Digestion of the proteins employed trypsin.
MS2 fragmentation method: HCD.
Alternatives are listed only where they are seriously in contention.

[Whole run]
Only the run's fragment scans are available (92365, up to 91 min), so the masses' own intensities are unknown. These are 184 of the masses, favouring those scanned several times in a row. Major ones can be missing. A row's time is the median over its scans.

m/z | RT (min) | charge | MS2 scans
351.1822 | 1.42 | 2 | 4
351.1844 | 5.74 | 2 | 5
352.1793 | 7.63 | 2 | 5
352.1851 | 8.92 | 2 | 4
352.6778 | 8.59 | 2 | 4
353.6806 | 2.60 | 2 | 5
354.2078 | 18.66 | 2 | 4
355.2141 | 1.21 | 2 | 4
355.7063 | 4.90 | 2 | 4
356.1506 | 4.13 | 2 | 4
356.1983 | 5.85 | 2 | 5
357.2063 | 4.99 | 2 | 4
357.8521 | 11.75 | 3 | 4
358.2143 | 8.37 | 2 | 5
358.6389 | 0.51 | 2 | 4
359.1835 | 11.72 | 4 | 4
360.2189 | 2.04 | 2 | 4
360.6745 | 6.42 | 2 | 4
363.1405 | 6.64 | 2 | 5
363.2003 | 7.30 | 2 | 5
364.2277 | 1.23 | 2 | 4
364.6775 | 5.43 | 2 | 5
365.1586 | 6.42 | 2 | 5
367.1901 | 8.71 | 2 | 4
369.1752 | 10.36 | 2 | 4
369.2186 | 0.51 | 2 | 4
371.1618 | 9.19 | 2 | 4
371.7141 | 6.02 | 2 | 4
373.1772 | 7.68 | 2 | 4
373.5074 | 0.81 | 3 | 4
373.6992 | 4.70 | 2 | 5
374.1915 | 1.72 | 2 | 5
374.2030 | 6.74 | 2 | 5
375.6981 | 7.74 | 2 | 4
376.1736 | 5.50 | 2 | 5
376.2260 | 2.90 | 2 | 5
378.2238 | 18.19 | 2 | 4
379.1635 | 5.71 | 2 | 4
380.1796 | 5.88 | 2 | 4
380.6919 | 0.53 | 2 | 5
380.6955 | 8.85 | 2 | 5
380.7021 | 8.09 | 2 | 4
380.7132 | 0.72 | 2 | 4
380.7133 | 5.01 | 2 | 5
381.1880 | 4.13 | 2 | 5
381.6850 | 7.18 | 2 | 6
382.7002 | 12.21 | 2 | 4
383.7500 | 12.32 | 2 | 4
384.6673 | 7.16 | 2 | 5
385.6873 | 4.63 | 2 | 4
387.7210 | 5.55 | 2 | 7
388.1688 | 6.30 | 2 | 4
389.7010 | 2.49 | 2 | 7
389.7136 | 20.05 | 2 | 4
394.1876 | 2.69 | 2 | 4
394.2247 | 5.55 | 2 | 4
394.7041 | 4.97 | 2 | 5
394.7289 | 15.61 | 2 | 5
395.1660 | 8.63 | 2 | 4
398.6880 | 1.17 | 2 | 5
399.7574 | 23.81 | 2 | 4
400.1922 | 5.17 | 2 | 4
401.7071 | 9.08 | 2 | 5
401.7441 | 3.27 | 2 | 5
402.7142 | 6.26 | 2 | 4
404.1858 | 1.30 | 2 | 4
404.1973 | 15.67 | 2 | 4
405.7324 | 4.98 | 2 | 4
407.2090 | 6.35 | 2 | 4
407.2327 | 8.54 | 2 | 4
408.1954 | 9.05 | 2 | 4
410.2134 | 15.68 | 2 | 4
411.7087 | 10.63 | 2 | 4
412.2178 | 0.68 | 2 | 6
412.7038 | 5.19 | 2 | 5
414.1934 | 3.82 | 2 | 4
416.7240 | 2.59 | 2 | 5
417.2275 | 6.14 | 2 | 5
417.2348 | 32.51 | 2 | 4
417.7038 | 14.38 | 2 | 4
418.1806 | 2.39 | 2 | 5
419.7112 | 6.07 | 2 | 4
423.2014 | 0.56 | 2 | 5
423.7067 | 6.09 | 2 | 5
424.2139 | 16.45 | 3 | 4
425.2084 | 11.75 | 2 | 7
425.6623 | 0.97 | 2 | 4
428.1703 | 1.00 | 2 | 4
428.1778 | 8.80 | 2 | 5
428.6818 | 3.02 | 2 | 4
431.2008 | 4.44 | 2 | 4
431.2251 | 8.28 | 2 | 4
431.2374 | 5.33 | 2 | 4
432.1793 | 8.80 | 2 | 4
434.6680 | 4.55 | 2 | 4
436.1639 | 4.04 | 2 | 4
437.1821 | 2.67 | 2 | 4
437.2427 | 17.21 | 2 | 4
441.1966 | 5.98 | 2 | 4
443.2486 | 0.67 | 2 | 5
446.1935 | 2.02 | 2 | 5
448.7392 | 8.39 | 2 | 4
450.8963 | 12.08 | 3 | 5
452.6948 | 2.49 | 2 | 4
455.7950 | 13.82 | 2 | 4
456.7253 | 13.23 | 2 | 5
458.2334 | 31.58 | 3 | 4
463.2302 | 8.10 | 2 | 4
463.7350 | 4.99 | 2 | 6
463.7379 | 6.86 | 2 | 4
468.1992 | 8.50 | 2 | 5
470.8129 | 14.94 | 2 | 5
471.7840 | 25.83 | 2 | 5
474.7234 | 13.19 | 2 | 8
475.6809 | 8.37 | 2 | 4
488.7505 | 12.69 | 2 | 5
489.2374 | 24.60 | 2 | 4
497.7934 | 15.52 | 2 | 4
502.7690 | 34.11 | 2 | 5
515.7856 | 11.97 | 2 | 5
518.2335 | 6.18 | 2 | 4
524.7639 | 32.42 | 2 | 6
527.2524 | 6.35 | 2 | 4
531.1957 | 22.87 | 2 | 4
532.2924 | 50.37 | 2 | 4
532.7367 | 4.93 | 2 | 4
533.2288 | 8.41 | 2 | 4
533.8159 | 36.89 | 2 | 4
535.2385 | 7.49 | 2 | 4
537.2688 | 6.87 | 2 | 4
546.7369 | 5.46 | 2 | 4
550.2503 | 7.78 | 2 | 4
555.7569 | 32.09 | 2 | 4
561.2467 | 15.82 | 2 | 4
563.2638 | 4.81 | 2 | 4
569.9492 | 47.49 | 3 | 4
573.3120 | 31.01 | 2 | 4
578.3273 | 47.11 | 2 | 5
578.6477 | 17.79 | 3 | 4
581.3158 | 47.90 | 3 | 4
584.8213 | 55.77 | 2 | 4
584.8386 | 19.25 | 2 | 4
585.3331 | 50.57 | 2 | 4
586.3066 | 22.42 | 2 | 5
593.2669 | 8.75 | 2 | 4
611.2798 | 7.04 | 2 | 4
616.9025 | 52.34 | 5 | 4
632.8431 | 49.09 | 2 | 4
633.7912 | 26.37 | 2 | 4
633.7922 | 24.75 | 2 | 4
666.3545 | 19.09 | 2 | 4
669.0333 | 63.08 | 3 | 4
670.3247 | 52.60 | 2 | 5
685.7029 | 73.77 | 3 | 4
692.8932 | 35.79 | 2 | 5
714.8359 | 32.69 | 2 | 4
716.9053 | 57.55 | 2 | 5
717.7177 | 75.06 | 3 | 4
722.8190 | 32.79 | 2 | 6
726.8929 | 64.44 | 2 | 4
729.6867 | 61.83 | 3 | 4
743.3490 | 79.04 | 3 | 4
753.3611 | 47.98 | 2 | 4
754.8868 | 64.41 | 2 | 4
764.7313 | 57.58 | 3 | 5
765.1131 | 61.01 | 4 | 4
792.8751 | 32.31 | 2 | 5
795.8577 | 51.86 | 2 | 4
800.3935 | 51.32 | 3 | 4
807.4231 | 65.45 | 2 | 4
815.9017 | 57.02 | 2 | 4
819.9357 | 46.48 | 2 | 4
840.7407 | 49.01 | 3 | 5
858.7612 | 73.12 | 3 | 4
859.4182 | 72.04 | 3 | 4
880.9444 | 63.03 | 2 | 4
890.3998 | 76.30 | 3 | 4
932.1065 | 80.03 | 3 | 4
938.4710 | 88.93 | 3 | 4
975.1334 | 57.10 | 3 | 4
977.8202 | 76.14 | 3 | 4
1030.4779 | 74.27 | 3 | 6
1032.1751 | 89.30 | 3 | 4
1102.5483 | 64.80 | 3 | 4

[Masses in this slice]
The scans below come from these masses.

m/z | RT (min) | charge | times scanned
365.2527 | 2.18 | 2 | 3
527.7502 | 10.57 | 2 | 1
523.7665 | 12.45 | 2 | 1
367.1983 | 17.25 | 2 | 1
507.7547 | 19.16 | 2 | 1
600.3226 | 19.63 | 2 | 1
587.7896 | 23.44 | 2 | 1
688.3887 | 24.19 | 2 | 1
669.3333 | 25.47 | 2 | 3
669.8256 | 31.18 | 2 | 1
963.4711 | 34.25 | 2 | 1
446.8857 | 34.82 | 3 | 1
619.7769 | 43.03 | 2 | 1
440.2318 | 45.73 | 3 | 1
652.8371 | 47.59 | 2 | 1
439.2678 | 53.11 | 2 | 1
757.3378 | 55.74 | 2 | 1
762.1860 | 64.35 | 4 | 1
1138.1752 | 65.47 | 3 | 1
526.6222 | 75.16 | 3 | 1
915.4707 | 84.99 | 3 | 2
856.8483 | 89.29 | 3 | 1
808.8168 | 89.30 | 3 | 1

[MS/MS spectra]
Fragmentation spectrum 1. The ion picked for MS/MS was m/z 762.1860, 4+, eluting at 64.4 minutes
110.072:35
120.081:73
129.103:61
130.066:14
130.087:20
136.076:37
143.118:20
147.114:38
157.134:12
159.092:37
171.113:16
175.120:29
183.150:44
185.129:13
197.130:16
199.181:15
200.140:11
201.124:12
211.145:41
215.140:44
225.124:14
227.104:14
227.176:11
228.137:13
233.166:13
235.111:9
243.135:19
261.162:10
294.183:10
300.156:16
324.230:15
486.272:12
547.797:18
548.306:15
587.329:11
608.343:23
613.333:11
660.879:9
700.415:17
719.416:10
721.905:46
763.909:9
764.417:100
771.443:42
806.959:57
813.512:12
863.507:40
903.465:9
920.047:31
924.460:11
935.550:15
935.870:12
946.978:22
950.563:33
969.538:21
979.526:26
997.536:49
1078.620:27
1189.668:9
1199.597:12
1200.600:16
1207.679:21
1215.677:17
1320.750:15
Call: ELEATRPSIPILLAVGAVHQHLIQNGLR, secure
Assignments: 110.072 -> immonium H, 143.118 -> internal AV-CO, 157.134 -> internal LA-CO, 171.113 -> internal AV, 175.120 -> y1, 183.150 -> internal IP-CO, 185.129 -> internal LA, 199.181 -> internal IL-CO, 201.124 -> internal SI, 211.145 -> internal IP, 215.140 -> a2, 225.124 -> b2-H2O, 227.176 -> internal IL, 228.137 -> internal AVG, 243.135 -> b2, 324.230 -> internal IPI, 547.797 -> b10 2+, 587.329 -> y5, 608.343 -> y10 2+, 660.879 -> b12 2+, 700.415 -> y6, 721.905 -> y13 2+, 771.443 -> y14 2+, 806.959 -> y15 2+, 863.507 -> y16 2+, 920.047 -> y17 2+, 950.563 -> y8, 969.538 -> a9, 979.526 -> b9-H2O, 997.536 -> b9, 1078.620 -> y9, 1189.668 -> b11-H2O, 1207.679 -> b11, 1215.677 -> y10, 1320.750 -> b12

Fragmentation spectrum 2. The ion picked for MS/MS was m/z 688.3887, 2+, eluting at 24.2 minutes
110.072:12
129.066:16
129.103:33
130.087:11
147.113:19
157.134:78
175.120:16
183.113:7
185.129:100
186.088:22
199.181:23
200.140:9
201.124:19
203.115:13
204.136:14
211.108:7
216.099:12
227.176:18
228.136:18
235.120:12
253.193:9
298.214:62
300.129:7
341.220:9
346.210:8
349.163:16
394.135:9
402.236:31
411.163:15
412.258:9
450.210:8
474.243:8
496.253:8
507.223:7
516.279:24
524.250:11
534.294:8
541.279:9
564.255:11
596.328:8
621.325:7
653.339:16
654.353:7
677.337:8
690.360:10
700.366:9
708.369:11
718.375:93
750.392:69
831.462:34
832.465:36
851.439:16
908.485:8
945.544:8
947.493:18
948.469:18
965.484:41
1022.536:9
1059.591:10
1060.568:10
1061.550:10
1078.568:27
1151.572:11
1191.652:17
Call: AILLNTPHNPTGK, secure
Assignments: 110.072 -> immonium H, 129.103 -> y1-H2O, 130.087 -> y1-NH3, 147.113 -> y1, 157.134 -> a2, 185.129 -> b2, 199.181 -> internal IL-CO, 200.140 -> internal LN-CO, 204.136 -> y2, 216.099 -> internal NT, 227.176 -> internal IL, 228.136 -> internal LN, 235.120 -> internal PH, 298.214 -> b3, 341.220 -> internal LLN, 349.163 -> internal PHN, 402.236 -> y4, 450.210 -> internal NTPH, 474.243 -> y9-H2O 2+, 516.279 -> y5, 596.328 -> y11 2+, 653.339 -> y6, 750.392 -> y7, 851.439 -> y8, 965.484 -> y9, 1061.550 -> y10-NH3, 1078.568 -> y10, 1191.652 -> y11

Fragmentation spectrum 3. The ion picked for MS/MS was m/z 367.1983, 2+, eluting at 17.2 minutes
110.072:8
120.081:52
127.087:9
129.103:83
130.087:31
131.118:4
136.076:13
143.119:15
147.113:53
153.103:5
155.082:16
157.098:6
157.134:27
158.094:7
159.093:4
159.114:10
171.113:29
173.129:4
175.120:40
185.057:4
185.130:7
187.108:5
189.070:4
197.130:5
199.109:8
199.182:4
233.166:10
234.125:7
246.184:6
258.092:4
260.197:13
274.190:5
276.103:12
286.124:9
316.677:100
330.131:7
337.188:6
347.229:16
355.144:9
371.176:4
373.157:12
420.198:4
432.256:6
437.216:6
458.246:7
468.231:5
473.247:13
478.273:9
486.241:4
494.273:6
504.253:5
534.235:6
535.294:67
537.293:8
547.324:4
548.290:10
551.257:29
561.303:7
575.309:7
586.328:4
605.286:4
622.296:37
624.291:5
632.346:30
Call: TPGMSLK, secure
Assignments: 129.103 -> y1-H2O, 130.087 -> y1-NH3, 147.113 -> y1, 171.113 -> a2, 199.109 -> b2, 258.092 -> internal GMS-H2O, 260.197 -> y2, 276.103 -> internal GMS, 286.124 -> internal PGM, 316.677 -> y6 2+, 347.229 -> y3, 373.157 -> internal PGMS, 478.273 -> y4, 486.241 -> internal PGMSL, 535.294 -> y5, 632.346 -> y6

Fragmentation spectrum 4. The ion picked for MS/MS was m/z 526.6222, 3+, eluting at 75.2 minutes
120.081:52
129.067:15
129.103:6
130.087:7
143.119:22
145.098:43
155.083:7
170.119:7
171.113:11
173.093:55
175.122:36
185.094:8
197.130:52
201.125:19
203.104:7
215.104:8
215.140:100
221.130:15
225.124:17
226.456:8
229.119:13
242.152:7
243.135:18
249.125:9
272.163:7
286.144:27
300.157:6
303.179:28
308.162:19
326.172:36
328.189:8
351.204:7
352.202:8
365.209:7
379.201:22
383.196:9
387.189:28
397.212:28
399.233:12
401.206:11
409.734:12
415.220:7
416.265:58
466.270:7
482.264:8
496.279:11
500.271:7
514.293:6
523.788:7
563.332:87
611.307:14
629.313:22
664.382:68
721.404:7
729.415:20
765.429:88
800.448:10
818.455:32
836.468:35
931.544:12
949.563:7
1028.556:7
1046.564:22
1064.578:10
Call: EITAVDLATTFLQR, secure
Assignments: 120.081 -> immonium F, 143.119 -> internal AV-CO, 145.098 -> internal TA-CO, 155.083 -> internal TA-H2O, 171.113 -> internal AV, 173.093 -> internal TA, 175.122 -> y1, 185.094 -> internal TT-H2O, 201.125 -> internal DL-CO, 203.104 -> internal TT, 215.104 -> internal VD, 215.140 -> a2, 221.130 -> internal TF-CO, 225.124 -> b2-H2O, 229.119 -> internal DL, 242.152 -> internal LQ, 243.135 -> b2, 249.125 -> internal TF, 272.163 -> internal TAV, 300.157 -> internal DLA, 303.179 -> y2, 326.172 -> b3-H2O, 328.189 -> internal VDL, 387.189 -> internal TAVD, 397.212 -> b4-H2O, 399.233 -> y3-NH3, 401.206 -> internal DLAT, 409.734 -> y7-H2O 2+, 415.220 -> b4, 416.265 -> y3, 466.270 -> y8-H2O 2+, 496.279 -> b5-H2O, 514.293 -> b5, 523.788 -> y9-H2O 2+, 563.332 -> y4, 611.307 -> b6-H2O, 629.313 -> b6, 664.382 -> y5, 765.429 -> y6, 818.455 -> y7-H2O, 836.468 -> y7, 931.544 -> y8-H2O, 949.563 -> y8, 1046.564 -> y9-H2O, 1064.578 -> y9

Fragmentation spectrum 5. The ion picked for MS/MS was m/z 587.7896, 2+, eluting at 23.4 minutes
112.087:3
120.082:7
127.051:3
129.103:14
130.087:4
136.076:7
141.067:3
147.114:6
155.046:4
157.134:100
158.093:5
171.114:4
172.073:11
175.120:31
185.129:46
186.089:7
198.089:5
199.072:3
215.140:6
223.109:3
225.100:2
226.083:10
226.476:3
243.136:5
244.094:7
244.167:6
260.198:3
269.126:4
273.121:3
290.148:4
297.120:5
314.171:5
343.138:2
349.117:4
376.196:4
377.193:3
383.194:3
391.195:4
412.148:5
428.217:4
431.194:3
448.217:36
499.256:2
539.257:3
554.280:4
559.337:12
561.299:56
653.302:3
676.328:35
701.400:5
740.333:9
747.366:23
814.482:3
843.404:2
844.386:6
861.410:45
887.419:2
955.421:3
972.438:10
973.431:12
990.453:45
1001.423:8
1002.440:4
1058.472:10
Call: ALENADLGTDR, secure
Assignments: 112.087 -> immonium R-NH3, 157.134 -> a2, 158.093 -> y1-NH3, 171.114 -> internal LG, 175.120 -> y1, 185.129 -> b2, 186.089 -> internal NA, 215.140 -> internal LE-CO, 226.083 -> internal EN-H2O, 243.136 -> internal LE, 244.094 -> internal EN, 273.121 -> y2-NH3, 290.148 -> y2, 314.171 -> b3, 391.195 -> y3, 428.217 -> b4, 431.194 -> y4-NH3, 448.217 -> y4, 499.256 -> b5, 561.299 -> y5, 676.328 -> y6, 747.366 -> y7, 843.404 -> y8-H2O, 844.386 -> y8-NH3, 861.410 -> y8, 972.438 -> y9-H2O, 973.431 -> y9-NH3, 990.453 -> y9

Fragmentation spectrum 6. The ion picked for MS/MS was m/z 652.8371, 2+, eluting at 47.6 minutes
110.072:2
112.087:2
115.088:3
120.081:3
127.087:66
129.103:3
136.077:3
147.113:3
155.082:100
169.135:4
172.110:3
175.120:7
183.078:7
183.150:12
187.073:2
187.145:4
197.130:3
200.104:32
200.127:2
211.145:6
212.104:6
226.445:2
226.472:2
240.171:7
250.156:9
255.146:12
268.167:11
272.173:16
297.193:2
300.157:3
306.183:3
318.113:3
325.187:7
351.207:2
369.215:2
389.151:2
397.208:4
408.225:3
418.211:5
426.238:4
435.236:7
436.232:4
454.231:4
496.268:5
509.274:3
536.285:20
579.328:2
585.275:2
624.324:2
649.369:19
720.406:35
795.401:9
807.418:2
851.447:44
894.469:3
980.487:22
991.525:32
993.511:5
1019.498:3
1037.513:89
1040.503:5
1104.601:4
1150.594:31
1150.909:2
Call: GPLGEMAITYPR, secure
Assignments: 112.087 -> immonium R-NH3, 127.087 -> a2, 136.077 -> immonium Y, 155.082 -> b2, 175.120 -> y1, 183.150 -> internal PL-CO, 187.073 -> internal GE, 211.145 -> internal PL, 240.171 -> a3, 250.156 -> b3-H2O, 255.146 -> y2-NH3, 268.167 -> b3, 272.173 -> y2, 297.193 -> a4, 300.157 -> internal LGE, 318.113 -> internal GEM, 325.187 -> b4, 389.151 -> internal GEMA, 397.208 -> internal PLGE, 418.211 -> y3-NH3, 426.238 -> a5, 435.236 -> y3, 454.231 -> b5, 536.285 -> y4, 585.275 -> b6, 624.324 -> y11 2+, 649.369 -> y5, 720.406 -> y6, 851.447 -> y7, 980.487 -> y8, 1019.498 -> y9-H2O, 1037.513 -> y9, 1150.594 -> y10

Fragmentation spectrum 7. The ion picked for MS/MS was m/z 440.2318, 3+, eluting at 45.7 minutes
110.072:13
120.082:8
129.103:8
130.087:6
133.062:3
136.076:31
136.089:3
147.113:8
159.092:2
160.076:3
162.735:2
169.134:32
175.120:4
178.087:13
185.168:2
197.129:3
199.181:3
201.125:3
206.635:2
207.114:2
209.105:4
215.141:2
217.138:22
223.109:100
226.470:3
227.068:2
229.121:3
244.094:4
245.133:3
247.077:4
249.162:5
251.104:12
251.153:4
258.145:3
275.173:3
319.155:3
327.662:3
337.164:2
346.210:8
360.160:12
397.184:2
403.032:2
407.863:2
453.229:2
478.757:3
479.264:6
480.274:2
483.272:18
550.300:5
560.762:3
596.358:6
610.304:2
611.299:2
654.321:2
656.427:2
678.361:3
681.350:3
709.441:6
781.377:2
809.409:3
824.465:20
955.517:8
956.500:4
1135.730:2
Call: SYLMDLIHAQK, secure
Assignments: 110.072 -> immonium H, 129.103 -> y1-H2O, 130.087 -> y1-NH3, 136.076 -> immonium Y, 147.113 -> y1, 201.125 -> internal DL-CO, 209.105 -> internal HA, 217.138 -> internal LM-CO, 223.109 -> a2, 229.121 -> internal DL, 245.133 -> internal LM, 247.077 -> internal MD, 251.104 -> b2, 251.153 -> internal IH, 258.145 -> y2-NH3, 275.173 -> y2, 337.164 -> internal HAQ, 346.210 -> y3, 360.160 -> internal LMD, 479.264 -> internal DLIH, 483.272 -> y4, 596.358 -> y5, 709.441 -> y6, 824.465 -> y7, 955.517 -> y8

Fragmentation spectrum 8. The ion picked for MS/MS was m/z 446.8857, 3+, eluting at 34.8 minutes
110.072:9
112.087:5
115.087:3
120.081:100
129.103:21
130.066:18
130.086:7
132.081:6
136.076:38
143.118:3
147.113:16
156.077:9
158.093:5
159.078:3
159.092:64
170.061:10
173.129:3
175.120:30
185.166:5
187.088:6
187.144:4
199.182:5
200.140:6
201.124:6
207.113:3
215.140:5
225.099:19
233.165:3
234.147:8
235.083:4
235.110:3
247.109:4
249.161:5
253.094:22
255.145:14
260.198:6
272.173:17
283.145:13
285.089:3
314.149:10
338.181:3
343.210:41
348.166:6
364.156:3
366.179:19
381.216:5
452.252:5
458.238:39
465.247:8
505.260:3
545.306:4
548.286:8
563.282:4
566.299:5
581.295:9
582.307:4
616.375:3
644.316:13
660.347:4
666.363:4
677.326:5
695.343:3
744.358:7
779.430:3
Call: N[+0.9840]HIVTEWDAPR, secure
Assignments: 110.072 -> immonium H, 112.087 -> immonium R-NH3, 158.093 -> y1-NH3, 159.092 -> immonium W, 173.129 -> internal VT-CO, 175.120 -> y1, 201.124 -> internal VT, 225.099 -> a2, 235.083 -> b2-H2O, 253.094 -> b2, 255.145 -> y2-NH3, 272.173 -> y2, 314.149 -> y5-NH3 2+, 338.181 -> a3, 343.210 -> y3, 366.179 -> b3, 458.238 -> y4, 465.247 -> b4, 548.286 -> b5-H2O, 566.299 -> b5, 644.316 -> y5, 677.326 -> b6-H2O, 695.343 -> b6

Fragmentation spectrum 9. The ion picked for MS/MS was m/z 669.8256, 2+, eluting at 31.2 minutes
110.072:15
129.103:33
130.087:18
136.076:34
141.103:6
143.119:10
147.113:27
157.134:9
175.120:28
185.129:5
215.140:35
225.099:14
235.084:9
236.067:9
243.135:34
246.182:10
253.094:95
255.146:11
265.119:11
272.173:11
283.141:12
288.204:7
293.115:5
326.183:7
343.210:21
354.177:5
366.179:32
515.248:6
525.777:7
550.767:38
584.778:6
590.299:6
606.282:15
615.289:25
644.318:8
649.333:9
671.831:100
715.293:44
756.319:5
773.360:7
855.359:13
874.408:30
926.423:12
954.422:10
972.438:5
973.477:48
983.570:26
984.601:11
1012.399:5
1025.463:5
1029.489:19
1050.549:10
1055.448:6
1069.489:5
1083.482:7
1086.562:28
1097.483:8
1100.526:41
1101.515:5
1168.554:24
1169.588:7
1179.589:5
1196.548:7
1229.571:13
The same neutral mass as scan 8, in a different charge state, but 4 min earlier. Recurring here: that scan's b2, b3, y1, y2, y3 and y5.
Call: N[+0.9840]HIVTEWDAPR, secure
Assignments: 110.072 -> immonium H, 175.120 -> y1, 225.099 -> a2, 235.084 -> b2-H2O, 236.067 -> b2-NH3, 253.094 -> b2, 255.146 -> y2-NH3, 272.173 -> y2, 326.183 -> y3-NH3, 343.210 -> y3, 366.179 -> b3, 644.318 -> y5, 773.360 -> y6, 874.408 -> y7, 973.477 -> y8, 1086.562 -> y9

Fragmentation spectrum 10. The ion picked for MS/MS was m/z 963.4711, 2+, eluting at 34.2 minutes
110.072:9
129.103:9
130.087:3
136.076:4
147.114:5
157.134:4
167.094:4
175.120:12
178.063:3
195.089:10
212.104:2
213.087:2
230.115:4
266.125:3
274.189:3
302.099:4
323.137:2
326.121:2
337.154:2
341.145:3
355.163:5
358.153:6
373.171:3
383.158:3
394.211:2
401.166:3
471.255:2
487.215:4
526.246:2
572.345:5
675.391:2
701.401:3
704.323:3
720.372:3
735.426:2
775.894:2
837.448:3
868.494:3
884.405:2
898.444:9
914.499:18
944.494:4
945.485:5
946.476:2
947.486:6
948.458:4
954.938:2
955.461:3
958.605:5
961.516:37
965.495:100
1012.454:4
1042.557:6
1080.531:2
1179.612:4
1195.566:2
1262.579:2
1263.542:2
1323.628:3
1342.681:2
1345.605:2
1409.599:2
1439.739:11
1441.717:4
Call: [+42.0106]-STQQPYHQPATLEEVR, probable
Assignments: 110.072 -> immonium H, 136.076 -> immonium Y, 175.120 -> y1, 213.087 -> b2-H2O, 274.189 -> y2, 341.145 -> b3-H2O, 487.215 -> b4, 526.246 -> internal QPYH, 720.372 -> y12 2+, 775.894 -> y13-NH3 2+, 914.499 -> y8, 1012.454 -> b8, 1042.557 -> y9, 1179.612 -> y10, 1342.681 -> y11, 1439.739 -> y12

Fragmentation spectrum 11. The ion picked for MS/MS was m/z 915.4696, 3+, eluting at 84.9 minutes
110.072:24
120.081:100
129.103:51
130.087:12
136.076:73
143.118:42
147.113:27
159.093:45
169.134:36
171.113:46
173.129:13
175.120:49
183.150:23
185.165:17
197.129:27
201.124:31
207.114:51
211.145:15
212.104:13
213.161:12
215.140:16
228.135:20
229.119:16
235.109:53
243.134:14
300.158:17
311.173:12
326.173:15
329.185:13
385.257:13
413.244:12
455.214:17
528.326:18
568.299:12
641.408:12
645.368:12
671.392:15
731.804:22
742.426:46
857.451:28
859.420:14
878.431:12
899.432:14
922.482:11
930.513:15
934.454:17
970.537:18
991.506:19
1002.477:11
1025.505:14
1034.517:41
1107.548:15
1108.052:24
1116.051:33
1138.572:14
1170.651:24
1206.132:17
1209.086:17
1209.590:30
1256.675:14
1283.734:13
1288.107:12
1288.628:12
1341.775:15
Call: AYVPVEELLEGEEIDKWVEILDR, probable
Assignments: 136.076 -> immonium Y, 159.093 -> immonium W, 175.120 -> y1, 207.114 -> a2, 235.109 -> b2, 300.158 -> internal LEG, 326.173 -> internal PVE, 413.244 -> internal LLEG, 455.214 -> internal PVEE, 568.299 -> internal PVEEL, 645.368 -> y5, 899.432 -> b16-NH3 2+, 922.482 -> y15 2+, 930.513 -> y7, 1108.052 -> y18 2+, 1206.132 -> y20 2+

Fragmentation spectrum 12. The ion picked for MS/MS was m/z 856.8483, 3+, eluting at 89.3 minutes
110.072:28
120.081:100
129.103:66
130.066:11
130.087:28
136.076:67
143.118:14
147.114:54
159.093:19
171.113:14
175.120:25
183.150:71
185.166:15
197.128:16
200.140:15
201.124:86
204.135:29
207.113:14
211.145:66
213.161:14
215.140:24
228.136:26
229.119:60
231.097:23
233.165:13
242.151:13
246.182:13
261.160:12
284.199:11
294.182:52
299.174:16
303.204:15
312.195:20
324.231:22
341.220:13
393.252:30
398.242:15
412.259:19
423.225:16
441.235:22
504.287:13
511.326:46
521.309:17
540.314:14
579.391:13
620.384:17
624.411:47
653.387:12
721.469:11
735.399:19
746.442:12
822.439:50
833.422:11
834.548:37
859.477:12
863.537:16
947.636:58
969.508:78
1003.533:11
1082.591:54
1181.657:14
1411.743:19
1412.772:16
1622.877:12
Call: LGIQVLPILPITEVLFSDVQFVK, probable
Assignments: 120.081 -> immonium F, 129.103 -> y1-H2O, 130.087 -> y1-NH3, 143.118 -> a2, 147.114 -> y1, 171.113 -> b2, 183.150 -> internal LP-CO, 185.166 -> internal VL-CO, 197.128 -> y3 2+, 200.140 -> internal QV-CO, 201.124 -> internal EV-CO, 211.145 -> internal LP, 213.161 -> internal VL, 215.140 -> internal IT, 228.136 -> internal QV, 229.119 -> internal EV, 231.097 -> internal TE, 242.151 -> internal IQ, 246.182 -> y2, 261.160 -> y4 2+, 284.199 -> b3, 294.182 -> internal PIT-H2O, 299.174 -> internal GIQ, 312.195 -> internal PIT, 324.231 -> internal LPI, 341.220 -> internal IQV, 393.252 -> y3, 398.242 -> internal GIQV, 412.259 -> b4, 441.235 -> internal PITE, 504.287 -> y4-NH3, 511.326 -> b5, 521.309 -> y4, 620.384 -> y5, 624.411 -> b6, 653.387 -> internal PITEVL, 721.469 -> b7, 735.399 -> y6, 822.439 -> y7, 834.548 -> b8, 859.477 -> y15-NH3 2+, 947.636 -> b9, 969.508 -> y8, 1082.591 -> y9, 1181.657 -> y10, 1411.743 -> y12

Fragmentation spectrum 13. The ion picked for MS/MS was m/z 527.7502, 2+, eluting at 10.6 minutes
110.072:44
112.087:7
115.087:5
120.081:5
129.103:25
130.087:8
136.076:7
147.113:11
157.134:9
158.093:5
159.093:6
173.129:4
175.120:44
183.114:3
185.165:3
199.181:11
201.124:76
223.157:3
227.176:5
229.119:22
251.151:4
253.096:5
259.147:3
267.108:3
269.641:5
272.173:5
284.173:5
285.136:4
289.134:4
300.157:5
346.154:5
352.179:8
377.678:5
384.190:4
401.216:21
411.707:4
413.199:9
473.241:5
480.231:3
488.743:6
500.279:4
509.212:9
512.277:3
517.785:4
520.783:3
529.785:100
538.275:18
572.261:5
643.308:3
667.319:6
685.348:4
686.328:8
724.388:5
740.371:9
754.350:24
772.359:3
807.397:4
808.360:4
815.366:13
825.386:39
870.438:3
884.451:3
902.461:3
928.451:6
Call: DIASEHPER via the M+1 peak, probable
Assignments: 110.072 -> immonium H, 112.087 -> immonium R-NH3, 158.093 -> y1-NH3, 175.120 -> y1, 201.124 -> a2, 229.119 -> b2, 267.108 -> internal EH, 269.641 -> y4 2+, 300.157 -> b3, 377.678 -> y6 2+, 384.190 -> y3-NH3, 401.216 -> y3, 413.199 -> y7 2+, 538.275 -> y4, 667.319 -> y5, 754.350 -> y6, 808.360 -> y7-NH3, 825.386 -> y7

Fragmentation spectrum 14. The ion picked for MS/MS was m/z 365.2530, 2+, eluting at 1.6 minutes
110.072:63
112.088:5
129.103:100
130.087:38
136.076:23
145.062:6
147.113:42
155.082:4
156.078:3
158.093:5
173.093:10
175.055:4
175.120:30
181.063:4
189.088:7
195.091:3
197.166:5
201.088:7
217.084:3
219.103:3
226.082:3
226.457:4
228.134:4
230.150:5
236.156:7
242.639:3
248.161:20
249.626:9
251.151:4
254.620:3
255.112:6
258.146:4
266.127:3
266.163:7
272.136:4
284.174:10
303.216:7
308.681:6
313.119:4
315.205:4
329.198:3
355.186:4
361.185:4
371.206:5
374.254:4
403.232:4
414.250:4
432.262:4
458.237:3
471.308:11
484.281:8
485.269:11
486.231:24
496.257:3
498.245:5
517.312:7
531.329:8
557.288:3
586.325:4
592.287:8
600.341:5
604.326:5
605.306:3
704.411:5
Call: not identified

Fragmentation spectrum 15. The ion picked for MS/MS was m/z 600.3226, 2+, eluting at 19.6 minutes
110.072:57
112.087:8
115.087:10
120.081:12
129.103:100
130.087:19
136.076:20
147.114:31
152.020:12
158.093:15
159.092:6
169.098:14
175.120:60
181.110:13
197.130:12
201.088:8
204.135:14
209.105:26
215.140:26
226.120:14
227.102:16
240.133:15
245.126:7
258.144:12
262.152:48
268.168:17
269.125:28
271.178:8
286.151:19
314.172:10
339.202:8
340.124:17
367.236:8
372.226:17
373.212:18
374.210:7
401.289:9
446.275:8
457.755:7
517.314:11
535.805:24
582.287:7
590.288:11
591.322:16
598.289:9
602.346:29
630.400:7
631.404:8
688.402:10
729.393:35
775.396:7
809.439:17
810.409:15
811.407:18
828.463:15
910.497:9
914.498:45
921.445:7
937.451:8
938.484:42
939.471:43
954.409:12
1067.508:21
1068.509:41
Call: ERPELLAESR, secure
Assignments: 112.087 -> immonium R-NH3, 158.093 -> y1-NH3, 175.120 -> y1, 245.126 -> y2-NH3, 262.152 -> y2, 269.125 -> b2-NH3, 286.151 -> b2, 314.172 -> internal LAE, 457.755 -> y8 2+, 535.805 -> y9 2+, 591.322 -> precursor-H2O 2+, 688.402 -> y6, 914.498 -> y8

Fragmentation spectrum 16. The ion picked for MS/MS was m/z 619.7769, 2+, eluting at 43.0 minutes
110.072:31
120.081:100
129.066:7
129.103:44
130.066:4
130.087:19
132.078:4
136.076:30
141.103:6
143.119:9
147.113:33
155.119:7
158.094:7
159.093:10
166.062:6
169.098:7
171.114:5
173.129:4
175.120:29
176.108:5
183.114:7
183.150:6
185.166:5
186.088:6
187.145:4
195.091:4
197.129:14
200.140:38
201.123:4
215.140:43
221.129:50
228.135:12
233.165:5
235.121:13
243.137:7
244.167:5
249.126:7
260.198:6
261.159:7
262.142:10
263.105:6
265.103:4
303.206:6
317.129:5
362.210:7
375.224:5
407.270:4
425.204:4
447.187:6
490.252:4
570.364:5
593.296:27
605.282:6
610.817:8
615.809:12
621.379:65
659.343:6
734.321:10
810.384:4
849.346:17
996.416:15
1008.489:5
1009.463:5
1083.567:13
Call: EIFDEDDLDK, secure
Assignments: 120.081 -> immonium F, 129.103 -> y1-H2O, 130.087 -> y1-NH3, 147.113 -> y1, 215.140 -> a2, 243.137 -> b2, 262.142 -> y2, 362.210 -> a3, 375.224 -> y3, 490.252 -> y4, 605.282 -> y5, 734.321 -> y6, 849.346 -> y7, 996.416 -> y8

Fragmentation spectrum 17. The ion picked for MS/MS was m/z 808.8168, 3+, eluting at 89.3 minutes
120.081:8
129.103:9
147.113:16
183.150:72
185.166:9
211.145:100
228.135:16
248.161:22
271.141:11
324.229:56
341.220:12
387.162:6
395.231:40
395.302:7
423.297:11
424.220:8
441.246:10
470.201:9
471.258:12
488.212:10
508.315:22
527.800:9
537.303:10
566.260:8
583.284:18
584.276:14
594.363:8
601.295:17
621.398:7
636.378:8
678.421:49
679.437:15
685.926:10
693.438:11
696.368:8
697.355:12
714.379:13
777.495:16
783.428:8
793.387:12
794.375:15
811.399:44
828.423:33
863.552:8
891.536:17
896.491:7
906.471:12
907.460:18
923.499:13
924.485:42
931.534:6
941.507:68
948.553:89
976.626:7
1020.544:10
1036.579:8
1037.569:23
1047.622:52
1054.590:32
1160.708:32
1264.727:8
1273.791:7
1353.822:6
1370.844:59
Call: TGNNTILNLIPLLVGNVGLIFTK, probable
Assignments: 120.081 -> immonium F, 129.103 -> y1-H2O, 147.113 -> y1, 183.150 -> internal IP-CO, 211.145 -> internal IP, 228.135 -> internal LN, 248.161 -> y2, 271.141 -> internal VGN, 324.229 -> internal LIP, 341.220 -> internal ILN, 387.162 -> b4, 395.231 -> y3, 423.297 -> internal PLLV, 470.201 -> b5-H2O, 488.212 -> b5, 508.315 -> y4, 583.284 -> b6-H2O, 594.363 -> internal PLLVGN, 601.295 -> b6, 621.398 -> y5, 678.421 -> y6, 685.926 -> y13 2+, 696.368 -> b7-H2O, 697.355 -> b7-NH3, 714.379 -> b7, 777.495 -> y7, 811.399 -> b8-NH3, 828.423 -> b8, 891.536 -> y8, 923.499 -> b9-H2O, 924.485 -> b9-NH3, 931.534 -> y9-NH3, 941.507 -> b9, 948.553 -> y9, 1036.579 -> b10-H2O, 1037.569 -> b10-NH3, 1047.622 -> y10, 1054.590 -> b10, 1160.708 -> y11, 1264.727 -> b12, 1273.791 -> y12, 1353.822 -> y13-NH3, 1370.844 -> y13

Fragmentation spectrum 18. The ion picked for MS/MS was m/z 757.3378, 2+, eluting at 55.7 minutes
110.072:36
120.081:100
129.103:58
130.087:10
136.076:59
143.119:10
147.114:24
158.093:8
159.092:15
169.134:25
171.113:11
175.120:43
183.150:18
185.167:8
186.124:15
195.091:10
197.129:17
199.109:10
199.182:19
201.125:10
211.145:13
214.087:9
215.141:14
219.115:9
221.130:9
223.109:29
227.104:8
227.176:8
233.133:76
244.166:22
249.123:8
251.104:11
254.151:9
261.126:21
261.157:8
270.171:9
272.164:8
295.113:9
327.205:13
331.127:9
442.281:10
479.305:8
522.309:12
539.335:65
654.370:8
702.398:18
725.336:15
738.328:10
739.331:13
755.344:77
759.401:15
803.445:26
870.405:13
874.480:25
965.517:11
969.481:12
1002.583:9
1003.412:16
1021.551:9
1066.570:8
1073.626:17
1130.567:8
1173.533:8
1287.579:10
Call: SYFM[+15.9949]VMDLSYNK, secure
Assignments: 120.081 -> immonium F, 129.103 -> y1-H2O, 130.087 -> y1-NH3, 136.076 -> immonium Y, 147.114 -> y1, 223.109 -> a2, 251.104 -> b2, 261.157 -> y2, 870.405 -> y7, 969.481 -> y8

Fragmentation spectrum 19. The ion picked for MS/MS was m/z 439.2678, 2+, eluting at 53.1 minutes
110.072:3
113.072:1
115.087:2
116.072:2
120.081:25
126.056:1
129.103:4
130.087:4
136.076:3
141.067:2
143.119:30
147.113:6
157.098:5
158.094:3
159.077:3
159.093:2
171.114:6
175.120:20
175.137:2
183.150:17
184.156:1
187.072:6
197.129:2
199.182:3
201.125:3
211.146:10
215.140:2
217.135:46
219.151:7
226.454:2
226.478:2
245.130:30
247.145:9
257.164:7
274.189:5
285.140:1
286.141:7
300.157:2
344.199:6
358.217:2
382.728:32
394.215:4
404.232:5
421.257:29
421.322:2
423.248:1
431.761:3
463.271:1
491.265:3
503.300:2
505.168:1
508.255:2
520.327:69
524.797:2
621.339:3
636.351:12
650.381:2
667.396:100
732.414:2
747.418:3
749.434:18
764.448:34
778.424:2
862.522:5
Call: LPFVFVR, secure
Assignments: 120.081 -> immonium F, 158.094 -> y1-NH3, 175.120 -> y1, 183.150 -> a2, 184.156 -> a2 iso1, 211.146 -> b2, 217.135 -> internal PF-CO, 219.151 -> internal FV-CO, 245.130 -> internal PF, 247.145 -> internal FV, 257.164 -> y2-NH3, 274.189 -> y2, 344.199 -> internal PFV, 358.217 -> b3, 382.728 -> y6 2+, 394.215 -> internal FVF, 404.232 -> y3-NH3, 421.257 -> y3, 491.265 -> internal PFVF, 503.300 -> y4-NH3, 520.327 -> y4, 667.396 -> y5, 747.418 -> y6-NH3, 764.448 -> y6

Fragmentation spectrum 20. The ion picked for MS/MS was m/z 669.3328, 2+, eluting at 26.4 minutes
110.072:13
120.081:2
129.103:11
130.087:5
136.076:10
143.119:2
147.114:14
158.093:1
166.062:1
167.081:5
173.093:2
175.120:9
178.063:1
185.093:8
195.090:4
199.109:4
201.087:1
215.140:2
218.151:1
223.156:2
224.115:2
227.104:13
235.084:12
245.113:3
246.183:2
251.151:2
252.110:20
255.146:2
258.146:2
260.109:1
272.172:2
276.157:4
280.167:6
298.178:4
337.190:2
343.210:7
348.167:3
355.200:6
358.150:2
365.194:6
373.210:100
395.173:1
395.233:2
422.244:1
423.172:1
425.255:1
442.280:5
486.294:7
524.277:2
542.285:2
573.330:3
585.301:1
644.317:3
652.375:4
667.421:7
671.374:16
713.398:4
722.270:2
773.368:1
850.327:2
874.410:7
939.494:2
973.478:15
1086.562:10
Against scan 8, this peptide measures about 0.98 Da lighter. Shared peaks include scan 8's y1, y2, y3 and y5. Shifted by that mass: scan 8's b2 to 252.110, b3 to 365.194.
Call: NHIVTEWDAPR, secure
Assignments: 110.072 -> immonium H, 158.093 -> y1-NH3, 175.120 -> y1, 224.115 -> a2, 235.084 -> b2-NH3, 252.110 -> b2, 255.146 -> y2-NH3, 272.172 -> y2, 343.210 -> y3, 348.167 -> b3-NH3, 365.194 -> b3, 644.317 -> y5, 773.368 -> y6, 874.410 -> y7, 973.478 -> y8, 1086.562 -> y9

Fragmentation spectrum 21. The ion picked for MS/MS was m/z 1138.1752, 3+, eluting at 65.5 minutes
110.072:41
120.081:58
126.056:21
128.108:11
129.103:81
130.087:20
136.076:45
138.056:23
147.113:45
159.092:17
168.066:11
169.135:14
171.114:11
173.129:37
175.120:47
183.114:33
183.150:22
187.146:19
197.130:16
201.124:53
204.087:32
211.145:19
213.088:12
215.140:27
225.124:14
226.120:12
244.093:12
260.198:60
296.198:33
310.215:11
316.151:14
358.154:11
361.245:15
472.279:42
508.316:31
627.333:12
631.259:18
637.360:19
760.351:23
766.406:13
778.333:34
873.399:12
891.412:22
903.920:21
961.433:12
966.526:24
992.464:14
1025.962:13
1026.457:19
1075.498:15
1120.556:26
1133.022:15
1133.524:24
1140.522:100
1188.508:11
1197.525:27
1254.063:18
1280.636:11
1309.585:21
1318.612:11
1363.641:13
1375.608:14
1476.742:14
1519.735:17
Call: VTLSDFDQIEDVEDGDDGVEEERNFSPDLK, probable
Assignments: 120.081 -> immonium F, 129.103 -> y1-H2O, 130.087 -> y1-NH3, 147.113 -> y1, 173.129 -> a2, 183.114 -> b2-H2O, 201.124 -> b2, 260.198 -> y2, 296.198 -> b3-H2O, 316.151 -> internal LSD, 472.279 -> y4, 760.351 -> b7-H2O, 903.920 -> y16 2+, 961.433 -> y17 2+, 1025.962 -> y18 2+, 1026.457 -> y18 2+ iso1, 1075.498 -> y19 2+, 1133.022 -> y20 2+, 1133.524 -> y20 2+ iso1, 1188.508 -> y21-H2O 2+, 1197.525 -> y21 2+, 1254.063 -> y22 2+, 1309.585 -> y23-NH3 2+, 1363.641 -> y11, 1375.608 -> y24 2+, 1519.735 -> y13

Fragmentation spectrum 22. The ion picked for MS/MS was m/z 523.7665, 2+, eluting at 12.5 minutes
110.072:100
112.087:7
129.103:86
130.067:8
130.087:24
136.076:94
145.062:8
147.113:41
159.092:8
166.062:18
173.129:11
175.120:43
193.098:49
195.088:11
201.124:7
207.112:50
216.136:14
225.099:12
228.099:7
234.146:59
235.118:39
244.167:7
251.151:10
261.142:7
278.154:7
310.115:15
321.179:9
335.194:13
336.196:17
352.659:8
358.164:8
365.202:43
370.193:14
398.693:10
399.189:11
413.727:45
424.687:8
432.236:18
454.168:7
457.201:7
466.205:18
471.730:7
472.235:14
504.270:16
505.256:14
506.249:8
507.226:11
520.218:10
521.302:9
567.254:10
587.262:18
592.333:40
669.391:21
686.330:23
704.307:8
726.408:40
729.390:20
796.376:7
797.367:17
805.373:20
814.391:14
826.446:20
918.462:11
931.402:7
Call: GYPHASISSK, secure
Assignments: 110.072 -> immonium H, 129.103 -> y1-H2O, 130.087 -> y1-NH3, 136.076 -> immonium Y, 147.113 -> y1, 173.129 -> internal SI-CO, 193.098 -> a2, 201.124 -> internal SI, 216.136 -> y2-H2O, 234.146 -> y2, 321.179 -> y3, 365.202 -> y7 2+, 413.727 -> y8 2+, 504.270 -> y5-NH3, 592.333 -> y6, 729.390 -> y7, 826.446 -> y8

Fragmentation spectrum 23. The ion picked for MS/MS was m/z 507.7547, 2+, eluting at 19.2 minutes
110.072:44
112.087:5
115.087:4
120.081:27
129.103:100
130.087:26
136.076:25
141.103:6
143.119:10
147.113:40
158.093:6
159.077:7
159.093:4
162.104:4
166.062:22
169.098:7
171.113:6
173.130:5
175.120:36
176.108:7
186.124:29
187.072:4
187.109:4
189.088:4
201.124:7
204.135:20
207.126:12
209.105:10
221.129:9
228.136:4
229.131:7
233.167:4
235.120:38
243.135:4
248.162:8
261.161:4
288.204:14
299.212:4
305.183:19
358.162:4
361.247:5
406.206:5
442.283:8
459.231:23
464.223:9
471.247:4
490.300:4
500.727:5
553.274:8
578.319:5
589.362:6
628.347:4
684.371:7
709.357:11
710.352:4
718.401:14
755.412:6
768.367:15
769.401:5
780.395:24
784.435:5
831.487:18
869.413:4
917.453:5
Call: PHAMSSVTGK, secure
Assignments: 110.072 -> immonium H, 129.103 -> y1-H2O, 130.087 -> y1-NH3, 147.113 -> y1, 186.124 -> y2-H2O, 187.109 -> y2-NH3, 204.135 -> y2, 207.126 -> a2, 235.120 -> b2, 305.183 -> y3, 459.231 -> y9 2+, 578.319 -> y6, 709.357 -> y7, 780.395 -> y8, 917.453 -> y9

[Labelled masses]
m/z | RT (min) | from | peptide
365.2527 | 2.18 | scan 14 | unknown
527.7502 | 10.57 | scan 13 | DIASEHPER via the M+1 peak
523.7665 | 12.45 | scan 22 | GYPHASISSK
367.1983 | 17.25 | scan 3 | TPGMSLK
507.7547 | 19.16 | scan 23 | PHAMSSVTGK
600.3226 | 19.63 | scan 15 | ERPELLAESR
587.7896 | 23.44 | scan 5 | ALENADLGTDR
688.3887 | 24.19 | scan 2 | AILLNTPHNPTGK
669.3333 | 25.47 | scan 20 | NHIVTEWDAPR
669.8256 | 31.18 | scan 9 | N[+0.9840]HIVTEWDAPR
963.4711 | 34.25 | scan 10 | [+42.0106]-STQQPYHQPATLEEVR
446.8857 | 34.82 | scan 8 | N[+0.9840]HIVTEWDAPR
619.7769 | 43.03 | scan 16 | EIFDEDDLDK
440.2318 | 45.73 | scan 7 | SYLMDLIHAQK
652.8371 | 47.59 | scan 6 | GPLGEMAITYPR
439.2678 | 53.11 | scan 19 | LPFVFVR
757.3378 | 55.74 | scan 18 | SYFM[+15.9949]VMDLSYNK
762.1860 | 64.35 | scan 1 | ELEATRPSIPILLAVGAVHQHLIQNGLR
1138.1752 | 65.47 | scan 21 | VTLSDFDQIEDVEDGDDGVEEERNFSPDLK
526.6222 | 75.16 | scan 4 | EITAVDLATTFLQR
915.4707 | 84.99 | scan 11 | AYVPVEELLEGEEIDKWVEILDR
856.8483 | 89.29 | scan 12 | LGIQVLPILPITEVLFSDVQFVK
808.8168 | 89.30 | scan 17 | TGNNTILNLIPLLVGNVGLIFTK